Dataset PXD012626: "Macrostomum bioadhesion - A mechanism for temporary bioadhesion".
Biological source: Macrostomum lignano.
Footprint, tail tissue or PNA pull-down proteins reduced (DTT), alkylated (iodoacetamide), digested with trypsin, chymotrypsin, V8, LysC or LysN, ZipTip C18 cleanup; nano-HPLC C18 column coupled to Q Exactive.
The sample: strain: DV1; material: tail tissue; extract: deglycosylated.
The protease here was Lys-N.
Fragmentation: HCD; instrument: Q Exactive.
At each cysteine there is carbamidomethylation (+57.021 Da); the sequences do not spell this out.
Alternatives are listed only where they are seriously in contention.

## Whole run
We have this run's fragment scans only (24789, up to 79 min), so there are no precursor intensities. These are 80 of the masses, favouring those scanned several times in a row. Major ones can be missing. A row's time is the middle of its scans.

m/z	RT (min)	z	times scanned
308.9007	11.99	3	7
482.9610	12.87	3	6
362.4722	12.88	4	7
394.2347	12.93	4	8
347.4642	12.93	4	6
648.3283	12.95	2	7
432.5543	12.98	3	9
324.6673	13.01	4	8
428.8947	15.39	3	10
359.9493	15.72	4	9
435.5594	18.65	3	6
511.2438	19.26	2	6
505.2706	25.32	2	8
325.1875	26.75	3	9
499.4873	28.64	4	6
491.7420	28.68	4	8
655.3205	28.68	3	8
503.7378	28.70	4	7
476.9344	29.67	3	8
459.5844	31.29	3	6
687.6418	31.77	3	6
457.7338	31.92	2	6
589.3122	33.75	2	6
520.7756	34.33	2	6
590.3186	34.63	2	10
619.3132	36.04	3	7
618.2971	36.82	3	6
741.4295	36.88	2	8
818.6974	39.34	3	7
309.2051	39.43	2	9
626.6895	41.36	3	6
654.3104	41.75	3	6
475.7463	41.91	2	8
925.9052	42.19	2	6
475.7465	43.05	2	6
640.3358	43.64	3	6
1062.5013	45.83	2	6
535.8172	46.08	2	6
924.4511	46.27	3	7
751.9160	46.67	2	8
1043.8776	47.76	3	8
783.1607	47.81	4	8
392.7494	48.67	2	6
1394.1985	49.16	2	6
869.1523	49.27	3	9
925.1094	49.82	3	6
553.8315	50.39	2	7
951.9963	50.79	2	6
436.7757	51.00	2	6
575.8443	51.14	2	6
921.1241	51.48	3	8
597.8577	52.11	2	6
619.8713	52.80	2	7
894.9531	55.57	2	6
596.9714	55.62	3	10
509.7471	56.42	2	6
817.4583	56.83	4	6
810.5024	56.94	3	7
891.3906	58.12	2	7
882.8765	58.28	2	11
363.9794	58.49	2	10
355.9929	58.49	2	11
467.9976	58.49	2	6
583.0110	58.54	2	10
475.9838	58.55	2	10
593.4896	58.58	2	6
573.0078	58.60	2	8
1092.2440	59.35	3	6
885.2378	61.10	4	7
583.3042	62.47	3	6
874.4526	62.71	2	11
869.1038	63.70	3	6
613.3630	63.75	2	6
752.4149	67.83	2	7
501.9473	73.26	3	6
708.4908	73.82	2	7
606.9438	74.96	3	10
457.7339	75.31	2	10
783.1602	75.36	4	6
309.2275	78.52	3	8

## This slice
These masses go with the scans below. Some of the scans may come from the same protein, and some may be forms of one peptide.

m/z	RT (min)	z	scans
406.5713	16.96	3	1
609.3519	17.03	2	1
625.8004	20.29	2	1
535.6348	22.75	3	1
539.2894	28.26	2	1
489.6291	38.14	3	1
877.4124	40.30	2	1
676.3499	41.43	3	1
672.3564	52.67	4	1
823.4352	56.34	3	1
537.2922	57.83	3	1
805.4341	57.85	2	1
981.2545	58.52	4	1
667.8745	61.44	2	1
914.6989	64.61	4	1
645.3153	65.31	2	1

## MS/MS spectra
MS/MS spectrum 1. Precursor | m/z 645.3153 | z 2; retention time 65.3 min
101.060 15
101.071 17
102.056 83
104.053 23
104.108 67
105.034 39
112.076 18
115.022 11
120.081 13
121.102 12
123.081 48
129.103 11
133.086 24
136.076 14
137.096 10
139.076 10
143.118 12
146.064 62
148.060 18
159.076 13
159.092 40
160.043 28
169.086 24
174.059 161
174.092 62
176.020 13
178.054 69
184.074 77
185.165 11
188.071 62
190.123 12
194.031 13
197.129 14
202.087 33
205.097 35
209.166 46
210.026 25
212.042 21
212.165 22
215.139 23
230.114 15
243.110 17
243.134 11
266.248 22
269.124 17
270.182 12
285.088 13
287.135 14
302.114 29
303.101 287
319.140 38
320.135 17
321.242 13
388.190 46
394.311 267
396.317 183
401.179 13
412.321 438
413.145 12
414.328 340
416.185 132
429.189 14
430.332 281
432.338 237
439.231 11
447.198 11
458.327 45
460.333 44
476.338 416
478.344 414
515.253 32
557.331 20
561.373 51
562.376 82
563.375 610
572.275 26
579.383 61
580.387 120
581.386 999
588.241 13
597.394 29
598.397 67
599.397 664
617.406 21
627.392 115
Proposed peptide: (ac)-MEIVGIGTQNW
Match probability: 90%
Annotation: 101.071 immonium Q; 102.056 immonium E; 104.053 immonium M; 146.064 a1; 159.092 immonium W; 174.059 b1; 205.097 y1; 285.088 b2-H2O; 302.114 y2-NH3; 303.101 b2; 319.140 y2; 388.190 a3; 416.185 b3; 429.189 y3-H2O; 447.198 y3; 515.253 b4; 572.275 b5; 588.241 y5-NH3

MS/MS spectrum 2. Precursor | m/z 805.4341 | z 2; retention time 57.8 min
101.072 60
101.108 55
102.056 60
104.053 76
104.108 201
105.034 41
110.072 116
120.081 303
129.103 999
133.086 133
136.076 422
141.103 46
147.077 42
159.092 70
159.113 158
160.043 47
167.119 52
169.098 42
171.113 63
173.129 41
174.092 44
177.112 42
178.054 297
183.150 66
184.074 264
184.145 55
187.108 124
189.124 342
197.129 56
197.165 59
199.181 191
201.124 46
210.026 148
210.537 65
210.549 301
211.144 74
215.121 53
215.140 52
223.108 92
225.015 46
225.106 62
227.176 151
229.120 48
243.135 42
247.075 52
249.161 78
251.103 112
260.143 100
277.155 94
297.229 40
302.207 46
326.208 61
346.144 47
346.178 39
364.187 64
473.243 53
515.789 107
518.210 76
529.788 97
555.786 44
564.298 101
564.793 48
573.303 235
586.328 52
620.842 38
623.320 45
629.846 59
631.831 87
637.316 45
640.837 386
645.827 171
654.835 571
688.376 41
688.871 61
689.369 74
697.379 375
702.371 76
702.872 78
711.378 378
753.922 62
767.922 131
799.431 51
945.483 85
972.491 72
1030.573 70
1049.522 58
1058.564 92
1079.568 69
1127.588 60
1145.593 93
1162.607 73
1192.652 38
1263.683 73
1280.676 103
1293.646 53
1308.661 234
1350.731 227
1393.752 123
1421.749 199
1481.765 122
Proposed peptide: KMSALEREISYLLG
Match probability: 99%
Annotation: 101.108 a1; 102.056 immonium E; 104.053 immonium M; 136.076 immonium Y; 171.113 y2-H2O; 189.124 y2; 260.143 b2; 302.207 y3; 346.178 int(ISY-H2O); 364.187 int(ISY); 473.243 b8++; 529.788 b9++; 564.298 b10-H2O++; 564.793 b10-NH3++; 573.303 b10++; 645.827 b11-H2O++; 654.835 b11++; 702.371 b12-H2O++; 702.872 b12-NH3++; 711.378 b12++; 767.922 b13++; 945.483 b8; 1030.573 a9; 1058.564 b9; 1079.568 y9; 1127.588 b10-H2O; 1145.593 b10; 1192.652 y10; 1263.683 y11; 1308.661 b11; 1350.731 y12; 1393.752 a12; 1421.749 b12; 1481.765 y13

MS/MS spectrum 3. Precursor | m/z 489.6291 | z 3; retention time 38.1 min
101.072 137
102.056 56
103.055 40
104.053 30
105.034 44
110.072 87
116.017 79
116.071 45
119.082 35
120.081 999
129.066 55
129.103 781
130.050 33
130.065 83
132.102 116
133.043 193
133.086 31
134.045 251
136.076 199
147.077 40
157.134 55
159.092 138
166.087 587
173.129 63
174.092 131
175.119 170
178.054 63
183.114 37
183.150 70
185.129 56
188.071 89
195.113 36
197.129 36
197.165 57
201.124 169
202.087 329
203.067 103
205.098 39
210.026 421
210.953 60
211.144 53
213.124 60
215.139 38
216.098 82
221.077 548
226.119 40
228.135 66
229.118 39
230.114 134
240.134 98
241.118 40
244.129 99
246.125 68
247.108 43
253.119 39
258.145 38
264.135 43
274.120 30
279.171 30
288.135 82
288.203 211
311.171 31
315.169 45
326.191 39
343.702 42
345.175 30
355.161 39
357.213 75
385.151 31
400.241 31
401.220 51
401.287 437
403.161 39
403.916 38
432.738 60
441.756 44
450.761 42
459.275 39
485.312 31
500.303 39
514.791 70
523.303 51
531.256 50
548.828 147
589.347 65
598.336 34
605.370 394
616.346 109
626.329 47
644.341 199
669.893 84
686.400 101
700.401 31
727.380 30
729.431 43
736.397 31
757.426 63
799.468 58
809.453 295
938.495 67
Proposed peptide: KEPLVRVEDIRL
Match probability: 90%
Annotation: 102.056 immonium E; 132.102 y1; 240.134 b2-H2O; 241.118 b2-NH3; 258.145 b2; 288.203 y2; 401.287 y3; 403.916 y10+++; 500.303 y8++; 605.370 y10++; 669.893 y11++

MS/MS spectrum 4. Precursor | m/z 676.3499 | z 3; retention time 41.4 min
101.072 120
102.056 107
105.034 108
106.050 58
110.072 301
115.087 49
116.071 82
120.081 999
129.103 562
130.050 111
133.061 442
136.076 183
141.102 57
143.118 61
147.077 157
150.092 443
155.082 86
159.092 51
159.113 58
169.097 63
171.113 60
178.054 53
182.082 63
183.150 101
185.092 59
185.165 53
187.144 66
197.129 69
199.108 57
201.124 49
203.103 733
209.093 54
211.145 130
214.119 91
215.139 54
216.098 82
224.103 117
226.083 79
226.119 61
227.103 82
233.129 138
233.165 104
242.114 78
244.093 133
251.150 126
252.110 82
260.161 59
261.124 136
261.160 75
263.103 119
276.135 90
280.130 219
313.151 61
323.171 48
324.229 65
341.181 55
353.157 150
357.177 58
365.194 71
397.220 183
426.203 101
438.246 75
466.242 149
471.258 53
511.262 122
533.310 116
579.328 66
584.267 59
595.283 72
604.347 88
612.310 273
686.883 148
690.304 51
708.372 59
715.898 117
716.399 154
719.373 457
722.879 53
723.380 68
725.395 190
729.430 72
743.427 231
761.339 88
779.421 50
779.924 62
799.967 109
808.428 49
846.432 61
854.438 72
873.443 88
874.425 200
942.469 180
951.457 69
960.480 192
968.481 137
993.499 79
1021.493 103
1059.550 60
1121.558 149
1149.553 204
Proposed peptide: KSFGIADPGSVNELTNHLQ
Match probability: 90%
Annotation: 101.072 immonium Q; 102.056 immonium E; 110.072 immonium H; 120.081 immonium F; 130.050 y1-NH3; 147.077 y1; 199.108 b2-NH3; 224.103 int(PGS-H2O); 242.114 int(PGS); 260.161 y2; 341.181 int(PGSV); 353.157 int(TNH); 357.177 int(NEL); 365.194 int(NHL); 397.220 y3; 466.242 int(LTNH); 511.262 y4; 533.310 b5; 584.267 int(PGSVNE); 595.283 y5-NH3; 604.347 b6; 612.310 y5; 719.373 b7; 725.395 y6; 854.438 y7; 873.443 b9; 942.469 b10-H2O; 951.457 y8-NH3; 960.480 b10; 968.481 y8; 1059.550 b11

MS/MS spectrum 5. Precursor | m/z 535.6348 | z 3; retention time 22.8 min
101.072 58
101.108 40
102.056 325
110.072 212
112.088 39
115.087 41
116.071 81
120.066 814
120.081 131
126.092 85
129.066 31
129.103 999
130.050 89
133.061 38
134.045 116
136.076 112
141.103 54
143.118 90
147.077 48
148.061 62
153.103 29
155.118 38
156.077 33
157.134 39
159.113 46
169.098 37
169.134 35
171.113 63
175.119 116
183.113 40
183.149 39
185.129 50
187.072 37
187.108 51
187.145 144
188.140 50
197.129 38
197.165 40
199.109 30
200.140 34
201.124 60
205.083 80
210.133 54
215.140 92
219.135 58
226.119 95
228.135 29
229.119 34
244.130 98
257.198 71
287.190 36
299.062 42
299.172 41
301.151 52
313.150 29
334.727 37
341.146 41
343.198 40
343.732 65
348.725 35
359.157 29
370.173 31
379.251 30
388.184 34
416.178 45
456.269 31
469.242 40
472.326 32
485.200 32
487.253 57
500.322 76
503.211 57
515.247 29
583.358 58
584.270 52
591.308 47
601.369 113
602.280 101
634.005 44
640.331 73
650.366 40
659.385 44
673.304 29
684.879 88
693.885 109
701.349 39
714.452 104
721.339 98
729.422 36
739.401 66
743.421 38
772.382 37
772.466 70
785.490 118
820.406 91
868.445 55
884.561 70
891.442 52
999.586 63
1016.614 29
Proposed peptide: unknown

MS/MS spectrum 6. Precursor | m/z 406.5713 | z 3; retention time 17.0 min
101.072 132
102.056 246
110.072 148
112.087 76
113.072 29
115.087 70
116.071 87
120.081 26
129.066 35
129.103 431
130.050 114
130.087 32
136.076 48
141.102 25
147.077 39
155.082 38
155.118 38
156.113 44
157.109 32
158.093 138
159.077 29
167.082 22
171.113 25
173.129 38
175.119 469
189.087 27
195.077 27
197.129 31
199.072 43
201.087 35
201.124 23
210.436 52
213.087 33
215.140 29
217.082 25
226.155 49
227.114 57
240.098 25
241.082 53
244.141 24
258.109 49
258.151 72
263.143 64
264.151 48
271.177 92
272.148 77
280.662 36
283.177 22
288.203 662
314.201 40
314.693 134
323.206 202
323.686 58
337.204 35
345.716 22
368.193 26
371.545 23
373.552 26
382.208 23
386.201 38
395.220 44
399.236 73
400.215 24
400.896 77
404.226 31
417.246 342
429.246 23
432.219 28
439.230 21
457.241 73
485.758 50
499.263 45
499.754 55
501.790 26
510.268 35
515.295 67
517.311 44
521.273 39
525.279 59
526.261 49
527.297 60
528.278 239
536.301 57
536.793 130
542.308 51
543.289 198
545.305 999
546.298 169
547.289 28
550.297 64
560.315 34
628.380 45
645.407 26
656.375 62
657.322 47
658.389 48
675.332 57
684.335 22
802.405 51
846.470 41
Proposed peptide: KSRSTIQELR
Match probability: 99%
Annotation: 101.072 immonium Q; 102.056 immonium E; 112.087 immonium R-NH3; 157.109 y1-H2O; 158.093 y1-NH3; 175.119 y1; 189.087 int(ST); 197.129 int(TI-H2O); 215.140 int(TI); 240.098 int(QE-H2O); 244.141 int(SR); 258.109 int(QE); 264.151 y4-H2O++; 271.177 y2-NH3; 272.148 b5-NH3++; 280.662 b5++; 288.203 y2; 337.204 b6++; 399.236 y3-H2O; 400.215 y3-NH3; 400.896 precursor-NH3+++; 417.246 y3; 432.219 int(SRST); 457.241 b8-NH3++; 501.790 y8++; 527.297 y4-H2O; 528.278 y4-NH3; 536.301 y9-H2O++; 536.793 y9-NH3++; 542.308 b5-H2O; 543.289 b5-NH3; 545.305 y4; 560.315 b5; 656.375 b6-NH3; 658.389 y5; 846.470 y7

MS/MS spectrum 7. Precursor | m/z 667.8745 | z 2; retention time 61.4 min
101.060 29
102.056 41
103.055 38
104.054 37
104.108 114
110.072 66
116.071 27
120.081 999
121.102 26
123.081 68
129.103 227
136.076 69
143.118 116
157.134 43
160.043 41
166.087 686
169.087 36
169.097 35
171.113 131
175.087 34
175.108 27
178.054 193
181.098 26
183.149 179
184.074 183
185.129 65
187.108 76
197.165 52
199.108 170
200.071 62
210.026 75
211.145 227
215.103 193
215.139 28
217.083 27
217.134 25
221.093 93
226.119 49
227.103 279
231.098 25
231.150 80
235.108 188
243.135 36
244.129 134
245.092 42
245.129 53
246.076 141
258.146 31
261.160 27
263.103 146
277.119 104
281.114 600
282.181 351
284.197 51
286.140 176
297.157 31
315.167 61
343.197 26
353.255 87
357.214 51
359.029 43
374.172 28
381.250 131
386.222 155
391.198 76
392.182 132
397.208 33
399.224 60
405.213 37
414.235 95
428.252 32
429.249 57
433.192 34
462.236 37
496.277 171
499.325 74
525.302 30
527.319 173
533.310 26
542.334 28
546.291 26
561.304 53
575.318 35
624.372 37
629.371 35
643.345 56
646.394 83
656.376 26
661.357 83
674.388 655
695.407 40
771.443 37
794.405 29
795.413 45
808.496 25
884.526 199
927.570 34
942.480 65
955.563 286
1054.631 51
Proposed peptide: KDAVLFPLAVDF
Match probability: 99%
Annotation: 120.081 immonium F; 143.118 int(AV-CO); 157.134 int(LA-CO); 166.087 y1; 171.113 int(AV); 183.149 int(PL-CO); 185.129 int(LA); 187.108 int(VD-CO); 211.145 int(PL); 215.103 int(VD); 217.134 int(FP-CO); 226.119 b2-H2O; 227.103 b2-NH3; 244.129 b2; 245.129 int(FP); 261.160 int(LF); 263.103 y2-H2O; 281.114 y2; 282.181 int(PLA); 284.197 int(AVL); 286.140 int(DAV); 297.157 b3-H2O; 315.167 b3; 381.250 int(PLAV); 386.222 b7++; 397.208 b4-NH3; 399.224 int(DAVL); 414.235 b4; 429.249 int(FPLA); 496.277 int(PLAVD); 499.325 a5; 527.319 b5; 546.291 y5-H2O; 643.345 y6-H2O; 646.394 a6; 656.376 b6-H2O; 661.357 y6; 674.388 b6; 771.443 b7; 884.526 b8; 927.570 a9; 955.563 b9; 1054.631 b10

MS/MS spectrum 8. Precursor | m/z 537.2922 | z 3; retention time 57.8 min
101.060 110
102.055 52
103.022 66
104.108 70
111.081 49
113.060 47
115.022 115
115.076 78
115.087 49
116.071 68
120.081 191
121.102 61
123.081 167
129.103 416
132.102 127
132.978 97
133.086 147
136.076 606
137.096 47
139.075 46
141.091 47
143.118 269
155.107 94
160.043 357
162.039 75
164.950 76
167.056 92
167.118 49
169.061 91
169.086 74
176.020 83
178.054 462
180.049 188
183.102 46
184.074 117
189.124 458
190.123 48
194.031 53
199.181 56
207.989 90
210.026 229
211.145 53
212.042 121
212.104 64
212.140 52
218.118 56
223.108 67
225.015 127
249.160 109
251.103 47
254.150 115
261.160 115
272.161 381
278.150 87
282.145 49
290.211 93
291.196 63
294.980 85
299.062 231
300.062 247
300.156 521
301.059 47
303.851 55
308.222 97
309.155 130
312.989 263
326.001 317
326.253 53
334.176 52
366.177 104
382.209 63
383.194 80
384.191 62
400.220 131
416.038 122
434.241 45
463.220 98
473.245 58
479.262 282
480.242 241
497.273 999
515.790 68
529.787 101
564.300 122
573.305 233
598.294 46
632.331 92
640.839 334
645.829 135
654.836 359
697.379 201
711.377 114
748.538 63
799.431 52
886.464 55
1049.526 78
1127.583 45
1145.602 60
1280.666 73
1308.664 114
Same neutral mass as scan 2, in a different charge state and at about the same time. Shared peaks include scan 2's b8++, b9++, b10, b10++, b11, b11++, b12++ and y2.
Proposed peptide: KMSALEREISYLLG
Match probability: 90%
Annotation: 102.055 immonium E; 136.076 immonium Y; 189.124 y2; 473.245 b8++; 529.787 b9++; 564.300 b10-H2O++; 573.305 b10++; 645.829 b11-H2O++; 654.836 b11++; 711.377 b12++; 1127.583 b10-H2O; 1145.602 b10; 1280.666 a11; 1308.664 b11

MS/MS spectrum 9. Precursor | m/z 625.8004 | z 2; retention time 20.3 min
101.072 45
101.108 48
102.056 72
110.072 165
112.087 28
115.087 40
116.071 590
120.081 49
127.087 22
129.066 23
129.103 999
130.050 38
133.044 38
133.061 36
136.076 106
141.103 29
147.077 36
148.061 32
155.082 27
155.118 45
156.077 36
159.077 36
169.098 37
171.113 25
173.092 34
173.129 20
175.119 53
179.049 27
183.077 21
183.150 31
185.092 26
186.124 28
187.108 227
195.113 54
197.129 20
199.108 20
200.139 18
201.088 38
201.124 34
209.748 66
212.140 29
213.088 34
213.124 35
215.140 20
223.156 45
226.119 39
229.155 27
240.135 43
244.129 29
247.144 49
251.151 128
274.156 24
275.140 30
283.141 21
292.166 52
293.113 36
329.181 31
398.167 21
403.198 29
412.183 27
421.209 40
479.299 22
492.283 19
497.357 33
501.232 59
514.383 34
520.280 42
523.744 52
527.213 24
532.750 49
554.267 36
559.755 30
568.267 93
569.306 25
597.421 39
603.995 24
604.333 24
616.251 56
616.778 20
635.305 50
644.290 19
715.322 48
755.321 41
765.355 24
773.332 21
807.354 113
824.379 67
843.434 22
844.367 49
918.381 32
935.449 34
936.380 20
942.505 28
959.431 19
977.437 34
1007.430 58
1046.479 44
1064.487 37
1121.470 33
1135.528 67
Proposed peptide: KYEVDGDKEAP
Match probability: 99%
Annotation: 101.108 a1; 102.056 immonium E; 116.071 y1; 136.076 immonium Y; 169.098 y2-H2O; 187.108 y2; 274.156 b2-H2O; 275.140 b2-NH3; 292.166 b2; 329.181 int(KEA); 403.198 b3-H2O; 421.209 b3; 492.283 a4; 520.280 b4; 523.744 b9-H2O++; 532.750 b9++; 559.755 b10-NH3++; 568.267 b10++; 635.305 b5; 807.354 b7; 935.449 b8; 959.431 y9; 1046.479 b9-H2O; 1064.487 b9; 1135.528 b10

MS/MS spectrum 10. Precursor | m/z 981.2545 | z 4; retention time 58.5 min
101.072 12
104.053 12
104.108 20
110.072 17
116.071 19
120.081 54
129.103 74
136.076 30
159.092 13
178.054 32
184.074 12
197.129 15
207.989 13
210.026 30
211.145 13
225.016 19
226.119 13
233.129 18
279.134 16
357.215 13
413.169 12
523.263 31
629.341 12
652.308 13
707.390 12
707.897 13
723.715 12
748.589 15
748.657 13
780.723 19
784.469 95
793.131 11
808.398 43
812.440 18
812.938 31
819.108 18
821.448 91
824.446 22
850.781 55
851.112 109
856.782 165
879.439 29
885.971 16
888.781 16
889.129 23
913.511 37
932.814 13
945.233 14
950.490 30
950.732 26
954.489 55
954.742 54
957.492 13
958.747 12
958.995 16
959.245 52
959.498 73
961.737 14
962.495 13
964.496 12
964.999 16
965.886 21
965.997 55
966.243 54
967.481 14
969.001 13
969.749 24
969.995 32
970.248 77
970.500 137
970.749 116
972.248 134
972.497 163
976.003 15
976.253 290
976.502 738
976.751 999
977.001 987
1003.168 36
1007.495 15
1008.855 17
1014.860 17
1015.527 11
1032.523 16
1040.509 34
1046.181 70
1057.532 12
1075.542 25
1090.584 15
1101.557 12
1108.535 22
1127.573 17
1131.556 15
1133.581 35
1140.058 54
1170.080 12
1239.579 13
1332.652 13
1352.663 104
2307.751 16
Proposed peptide: KITGRIDEMGRRIDELERNVADLMTQAGVENFRS as its M+2 isotope
Match probability: 99%
Annotation: 101.072 immonium Q; 104.053 immonium M; 120.081 immonium F; 523.263 y4; 629.341 b11++; 652.308 y5; 707.390 b12++; 707.897 b12++ isotope; 723.715 b18+++; 784.469 b7; 808.398 y7; 812.440 b14-H2O++; 812.938 b14-NH3++; 821.448 b14++; 856.782 b22+++; 879.439 y8; 885.971 b15++; 913.511 b8; 959.498 y25+++; 976.253 precursor-H2O++++; 976.502 precursor-NH3++++; 976.751 precursor-NH3++++ isotope; 977.001 precursor-NH3++++ 2nd isotope; 1003.168 y26+++; 1007.495 y9; 1046.181 y27+++; 1075.542 y19++; 1108.535 y10; 1131.556 y20-NH3++; 1133.581 b19-NH3++; 1140.058 y20++; 1239.579 y11; 1352.663 y12

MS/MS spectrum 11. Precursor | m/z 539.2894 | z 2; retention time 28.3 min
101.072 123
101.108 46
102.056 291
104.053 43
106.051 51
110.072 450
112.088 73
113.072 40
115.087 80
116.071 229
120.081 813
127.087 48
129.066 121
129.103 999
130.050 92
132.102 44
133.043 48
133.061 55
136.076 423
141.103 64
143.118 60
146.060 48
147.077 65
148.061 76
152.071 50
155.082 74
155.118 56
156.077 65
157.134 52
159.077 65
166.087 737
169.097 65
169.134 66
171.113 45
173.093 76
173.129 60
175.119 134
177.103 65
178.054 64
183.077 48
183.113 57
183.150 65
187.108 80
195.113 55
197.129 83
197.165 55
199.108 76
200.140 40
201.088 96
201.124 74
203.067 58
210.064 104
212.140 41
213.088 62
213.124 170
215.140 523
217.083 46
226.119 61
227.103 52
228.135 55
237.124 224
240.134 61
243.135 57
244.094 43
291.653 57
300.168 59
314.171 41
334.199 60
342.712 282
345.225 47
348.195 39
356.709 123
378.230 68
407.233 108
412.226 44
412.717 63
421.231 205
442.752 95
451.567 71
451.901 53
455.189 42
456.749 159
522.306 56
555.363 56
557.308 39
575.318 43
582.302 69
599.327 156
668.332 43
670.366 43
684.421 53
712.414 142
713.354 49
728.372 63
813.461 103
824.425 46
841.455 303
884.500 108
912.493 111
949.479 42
Proposed peptide: KARNELEAF
Match probability: 99%
Annotation: 101.108 a1; 102.056 immonium E; 112.088 immonium R-NH3; 120.081 immonium F; 166.087 y1; 183.113 b2-NH3; 200.140 b2; 237.124 y2; 291.653 b5-NH3++; 300.168 b5++; 314.171 int(LEA); 348.195 b6-NH3++; 356.709 b6++; 412.226 b7-H2O++; 412.717 b7-NH3++; 421.231 b7++; 456.749 b8++; 582.302 b5-NH3; 599.327 b5; 684.421 a6; 712.414 b6; 813.461 a7; 824.425 b7-NH3; 841.455 b7; 884.500 a8; 912.493 b8; 949.479 y8

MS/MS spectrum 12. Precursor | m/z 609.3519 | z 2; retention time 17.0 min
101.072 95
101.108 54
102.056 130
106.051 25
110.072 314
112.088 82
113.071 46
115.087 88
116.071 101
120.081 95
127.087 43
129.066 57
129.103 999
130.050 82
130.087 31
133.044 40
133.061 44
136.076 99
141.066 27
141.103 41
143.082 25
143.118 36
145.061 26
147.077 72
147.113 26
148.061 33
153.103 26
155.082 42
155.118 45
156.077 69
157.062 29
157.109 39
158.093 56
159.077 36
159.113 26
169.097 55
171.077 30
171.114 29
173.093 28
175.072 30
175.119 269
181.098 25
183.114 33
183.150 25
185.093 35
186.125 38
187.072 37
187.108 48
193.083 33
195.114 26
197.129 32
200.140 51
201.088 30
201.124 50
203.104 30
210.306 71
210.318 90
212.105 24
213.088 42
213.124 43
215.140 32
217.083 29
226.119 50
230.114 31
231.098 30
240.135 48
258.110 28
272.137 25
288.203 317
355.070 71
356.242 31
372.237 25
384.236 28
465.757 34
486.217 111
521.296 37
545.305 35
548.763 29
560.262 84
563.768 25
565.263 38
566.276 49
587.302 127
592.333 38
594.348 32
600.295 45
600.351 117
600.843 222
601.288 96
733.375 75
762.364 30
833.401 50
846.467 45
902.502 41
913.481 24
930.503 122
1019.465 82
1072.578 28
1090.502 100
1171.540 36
The same neutral mass as scan 6, in a different charge state and at about the same time. Recurring here: that scan's y1, y2, y4 and y7.
Proposed peptide: KSRSTIQELR
Match probability: 90%
Annotation: 101.072 immonium Q; 101.108 a1; 102.056 immonium E; 112.088 immonium R-NH3; 157.109 y1-H2O; 158.093 y1-NH3; 175.119 y1; 288.203 y2; 372.237 b3; 465.757 b8++; 545.305 y4; 600.351 precursor-H2O++; 600.843 precursor-NH3++; 846.467 y7; 902.502 a8; 913.481 b8-NH3; 930.503 b8; 1072.578 y9-NH3

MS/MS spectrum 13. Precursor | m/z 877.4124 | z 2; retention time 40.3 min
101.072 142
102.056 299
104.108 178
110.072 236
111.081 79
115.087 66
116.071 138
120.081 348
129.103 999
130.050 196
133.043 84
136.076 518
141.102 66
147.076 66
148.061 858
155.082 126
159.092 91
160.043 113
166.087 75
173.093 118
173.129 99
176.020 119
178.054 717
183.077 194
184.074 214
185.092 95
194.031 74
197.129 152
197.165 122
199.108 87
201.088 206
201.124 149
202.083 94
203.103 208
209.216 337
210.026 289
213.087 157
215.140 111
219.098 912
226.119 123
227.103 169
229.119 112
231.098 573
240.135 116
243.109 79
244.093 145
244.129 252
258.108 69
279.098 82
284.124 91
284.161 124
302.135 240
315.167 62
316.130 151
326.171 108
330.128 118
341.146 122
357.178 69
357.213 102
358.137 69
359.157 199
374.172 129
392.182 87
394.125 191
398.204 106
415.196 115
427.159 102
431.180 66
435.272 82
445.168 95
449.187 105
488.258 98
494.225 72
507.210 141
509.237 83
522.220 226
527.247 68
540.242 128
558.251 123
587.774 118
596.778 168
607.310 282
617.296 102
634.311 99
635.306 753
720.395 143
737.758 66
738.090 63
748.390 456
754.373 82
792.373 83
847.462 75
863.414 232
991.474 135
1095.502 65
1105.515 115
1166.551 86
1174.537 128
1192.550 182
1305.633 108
Proposed peptide: KDDYILDQNSLTEAE
Match probability: 99%
Annotation: 101.072 immonium Q; 102.056 immonium E; 130.050 y1-H2O; 136.076 immonium Y; 148.061 y1; 201.088 y2-H2O; 219.098 y2; 226.119 b2-H2O; 227.103 b2-NH3; 244.129 b2; 284.124 int(TEA-H2O); 302.135 int(TEA); 315.167 int(NSL); 330.128 y3-H2O; 341.146 b3-H2O; 357.178 int(LDQ); 358.137 int(DQN); 359.157 b3; 392.182 int(DYI); 394.125 int(DDY); 431.180 y4-H2O; 445.168 int(DQNS); 449.187 y4; 494.225 a4; 507.210 int(DDYI); 522.220 b4; 587.774 b10-H2O++; 596.778 b10++; 607.310 a5; 617.296 b5-H2O; 635.306 b5; 720.395 a6; 748.390 b6; 863.414 b7; 991.474 b8; 1105.515 b9; 1174.537 b10-H2O; 1192.550 b10; 1305.633 b11

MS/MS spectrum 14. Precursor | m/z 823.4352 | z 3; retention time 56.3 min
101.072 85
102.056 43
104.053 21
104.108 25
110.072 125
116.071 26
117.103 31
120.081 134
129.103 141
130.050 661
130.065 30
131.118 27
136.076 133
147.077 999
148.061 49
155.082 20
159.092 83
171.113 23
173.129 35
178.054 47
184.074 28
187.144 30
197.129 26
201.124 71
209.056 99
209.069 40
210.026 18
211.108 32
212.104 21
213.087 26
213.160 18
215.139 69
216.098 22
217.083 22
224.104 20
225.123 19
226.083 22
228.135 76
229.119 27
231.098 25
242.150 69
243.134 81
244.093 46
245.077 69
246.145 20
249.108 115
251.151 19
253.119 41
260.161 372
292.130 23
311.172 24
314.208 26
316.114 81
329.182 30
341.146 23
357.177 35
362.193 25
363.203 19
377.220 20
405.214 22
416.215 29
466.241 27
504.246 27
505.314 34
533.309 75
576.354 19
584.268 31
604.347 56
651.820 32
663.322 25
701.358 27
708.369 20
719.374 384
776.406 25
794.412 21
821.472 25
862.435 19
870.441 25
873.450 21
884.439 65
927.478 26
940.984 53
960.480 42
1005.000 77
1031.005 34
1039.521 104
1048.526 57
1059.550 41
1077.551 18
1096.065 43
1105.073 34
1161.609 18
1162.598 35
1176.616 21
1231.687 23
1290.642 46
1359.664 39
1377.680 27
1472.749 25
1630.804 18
Compared with scan 4, this peptide measures about 441.26 Da heavier. The peaks in common include that scan's b5, b6, b7, b9, b10, b11, y1 and y2.
Proposed peptide: KSFGIADPGSVNELTNHLQSLLQ
Match probability: 99%
Annotation: 101.072 immonium Q; 102.056 immonium E; 110.072 immonium H; 120.081 immonium F; 130.050 y1-NH3; 147.077 y1; 155.082 int(PG); 171.113 int(GI); 173.129 int(SL-CO); 187.144 int(LT-CO); 197.129 int(LT-H2O); 201.124 int(SL); 213.087 int(DP); 215.139 int(LT); 216.098 int(TN); 226.083 int(NE-H2O); 242.150 y2-H2O; 243.134 y2-NH3; 244.093 int(NE); 251.151 int(HL); 260.161 y2; 292.130 int(SFG); 311.172 int(LTN-H2O); 314.208 int(SLL); 329.182 int(LTN); 341.146 int(ADPG); 357.177 int(NEL); 363.203 b3; 405.214 int(SFGI); 466.241 int(LTNH); 505.314 a5; 533.309 b5; 576.354 a6; 584.268 int(PGSVNE); 604.347 b6; 651.820 b13++; 701.358 b7-H2O; 708.369 b14++; 719.374 b7; 873.450 b9; 884.439 b17++; 940.984 b18++; 960.480 b10; 1039.521 b20-H2O++; 1048.526 b20++; 1059.550 b11; 1096.065 b21-H2O++; 1105.073 b21++; 1161.609 b22++; 1630.804 b16

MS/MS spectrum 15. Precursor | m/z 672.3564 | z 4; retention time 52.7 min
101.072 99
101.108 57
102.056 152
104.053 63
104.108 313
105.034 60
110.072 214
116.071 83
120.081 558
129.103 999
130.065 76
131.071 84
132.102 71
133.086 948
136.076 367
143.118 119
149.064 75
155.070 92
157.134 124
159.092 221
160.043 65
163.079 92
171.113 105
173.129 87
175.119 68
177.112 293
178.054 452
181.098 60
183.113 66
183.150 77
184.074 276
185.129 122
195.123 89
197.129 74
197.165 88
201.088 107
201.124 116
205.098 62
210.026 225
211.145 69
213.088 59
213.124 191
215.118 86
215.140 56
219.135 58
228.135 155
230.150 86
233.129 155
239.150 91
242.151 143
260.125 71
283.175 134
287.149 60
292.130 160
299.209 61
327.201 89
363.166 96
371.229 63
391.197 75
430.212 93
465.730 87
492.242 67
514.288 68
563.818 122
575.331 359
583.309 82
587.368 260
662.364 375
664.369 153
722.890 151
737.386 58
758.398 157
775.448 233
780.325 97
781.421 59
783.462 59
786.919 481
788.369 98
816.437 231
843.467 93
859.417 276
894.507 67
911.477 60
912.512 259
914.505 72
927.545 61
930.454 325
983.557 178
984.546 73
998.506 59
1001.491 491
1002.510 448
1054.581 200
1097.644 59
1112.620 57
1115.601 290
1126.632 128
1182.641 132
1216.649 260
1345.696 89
Proposed peptide: KSINTDEAAALGAVYQAAHLSPGFRV
Match probability: 99%
Annotation: 101.072 immonium Q; 101.108 a1; 102.056 immonium E; 110.072 immonium H; 120.081 immonium F; 136.076 immonium Y; 228.135 int(GAV); 242.151 int(ALG); 327.201 int(AAAL); 363.166 int(YQA); 391.197 int(VYQ); 430.212 b8++; 465.730 b9++; 492.242 b10-H2O++; 575.331 y5; 583.309 y11-NH3++; 662.364 y6; 722.890 y13++; 775.448 y7; 786.919 y15++; 843.467 y16++; 859.417 b8; 912.512 y8; 914.505 y18++; 930.454 b9; 1001.491 b10; 1054.581 y10; 1182.641 y11; 1345.696 y12

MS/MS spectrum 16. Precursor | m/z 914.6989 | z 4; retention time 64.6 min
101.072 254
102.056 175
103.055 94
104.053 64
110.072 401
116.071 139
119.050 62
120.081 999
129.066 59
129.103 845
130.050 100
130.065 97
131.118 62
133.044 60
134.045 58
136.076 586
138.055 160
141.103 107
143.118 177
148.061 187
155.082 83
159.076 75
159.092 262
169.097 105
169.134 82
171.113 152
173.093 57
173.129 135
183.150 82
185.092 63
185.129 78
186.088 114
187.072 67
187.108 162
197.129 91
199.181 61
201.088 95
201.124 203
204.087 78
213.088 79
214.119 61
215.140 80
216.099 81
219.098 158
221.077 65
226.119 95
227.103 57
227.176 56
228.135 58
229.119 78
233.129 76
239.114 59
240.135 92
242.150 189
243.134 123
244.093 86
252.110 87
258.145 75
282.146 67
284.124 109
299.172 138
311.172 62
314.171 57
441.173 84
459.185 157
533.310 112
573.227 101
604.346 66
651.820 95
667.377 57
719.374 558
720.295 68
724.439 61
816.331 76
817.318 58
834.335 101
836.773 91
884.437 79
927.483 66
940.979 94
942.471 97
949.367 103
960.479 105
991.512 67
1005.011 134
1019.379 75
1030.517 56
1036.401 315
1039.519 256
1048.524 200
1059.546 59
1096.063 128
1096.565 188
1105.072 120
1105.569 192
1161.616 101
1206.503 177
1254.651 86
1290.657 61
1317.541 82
Compared with scan 14, this peptide measures about 1187.48 Da heavier. The peaks in common include that scan's b10, b11, b13++, b17++, b18++, b20++, b21++ and b22++.
Proposed peptide: KSFGIADPGSVNELTNHLQSLLQGLSDNFNHTSD
Match probability: 99%
Annotation: 101.072 immonium Q; 102.056 immonium E; 110.072 immonium H; 120.081 immonium F; 134.045 y1; 221.077 y2; 240.135 int(GLS-H2O); 242.150 int(GIA); 258.145 int(GLS); 284.124 int(ADP); 299.172 int(LQG); 441.173 y4-H2O; 459.185 y4; 533.310 b5; 573.227 y5; 604.346 b6; 651.820 b13++; 719.374 b7; 720.295 y6; 816.331 y7-H2O; 817.318 y7-NH3; 834.335 y7; 884.437 b17++; 940.979 b18++; 942.471 b10-H2O; 949.367 y8; 960.479 b10; 1005.011 b19++; 1019.379 y9-NH3; 1036.401 y9; 1039.519 b20-H2O++; 1048.524 b20++; 1059.546 b11; 1096.063 b21-H2O++; 1096.565 b21-NH3++; 1105.072 b21++; 1105.569 b21++ isotope; 1161.616 b22++; 1206.503 y11; 1317.541 y12-NH3

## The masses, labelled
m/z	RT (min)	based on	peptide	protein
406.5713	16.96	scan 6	KSRSTIQELR	Hypoxia up-regulated protein 1 (A0A1I8ISK3)
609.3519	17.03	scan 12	KSRSTIQELR	Hypoxia up-regulated protein 1 (A0A1I8ISK3)
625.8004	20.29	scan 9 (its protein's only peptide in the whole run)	KYEVDGDKEAP	Ion_trans_2 domain-containing protein (A0A1I8HUX9) (rests on one peptide)
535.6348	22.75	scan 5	unassigned	-
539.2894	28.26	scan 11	KARNELEAF	Hypoxia up-regulated protein 1 (A0A1I8ISK3)
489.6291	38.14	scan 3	KEPLVRVEDIRL	Hypoxia up-regulated protein 1 (A0A1I8ISK3)
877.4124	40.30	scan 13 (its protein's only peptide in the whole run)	KDDYILDQNSLTEAE	NADH dehydrogenase [ubiquinone] 1 beta subcomplex subunit 11, mitochondrial (A0A267FWM7) (rests on one peptide)
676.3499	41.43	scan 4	KSFGIADPGSVNELTNHLQ	Heat shock factor binding protein 1 (A0A1I8FHN8)
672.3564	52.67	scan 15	KSINTDEAAALGAVYQAAHLSPGFRV	Hypoxia up-regulated protein 1 (A0A1I8ISK3)
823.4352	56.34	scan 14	KSFGIADPGSVNELTNHLQSLLQ	Heat shock factor binding protein 1 (A0A1I8FHN8)
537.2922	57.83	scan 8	KMSALEREISYLLG	Hypoxia up-regulated protein 1 (A0A1I8ISK3)
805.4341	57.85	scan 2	KMSALEREISYLLG	Hypoxia up-regulated protein 1 (A0A1I8ISK3)
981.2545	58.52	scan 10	KITGRIDEMGRRIDELERNVADLMTQAGVENFRS as its M+2 isotope	Heat shock factor binding protein 1 (A0A1I8FHN8)
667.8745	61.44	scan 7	KDAVLFPLAVDF	Hypoxia up-regulated protein 1 (A0A1I8ISK3)
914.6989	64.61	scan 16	KSFGIADPGSVNELTNHLQSLLQGLSDNFNHTSD	Heat shock factor binding protein 1 (A0A1I8FHN8)
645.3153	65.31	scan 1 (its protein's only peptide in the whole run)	(ac)-MEIVGIGTQNW	Coiled-coil domain-containing protein (A0A1I8GCB5) (rests on one peptide)

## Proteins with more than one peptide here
- Scans 2, 3, 6, 7, 8, 11, 12 and 15: 6 peptides of Hypoxia up-regulated protein 1 (A0A1I8ISK3). These scans cover residues 766-791, 797-808, 1055-1064, 1075-1083 and 1219-1244 of its 1453 residues.
- Scans 4, 10, 14 and 16: 4 peptides of Heat shock factor binding protein 1 (A0A1I8FHN8). These scans cover residues 109-176 of its 176 residues.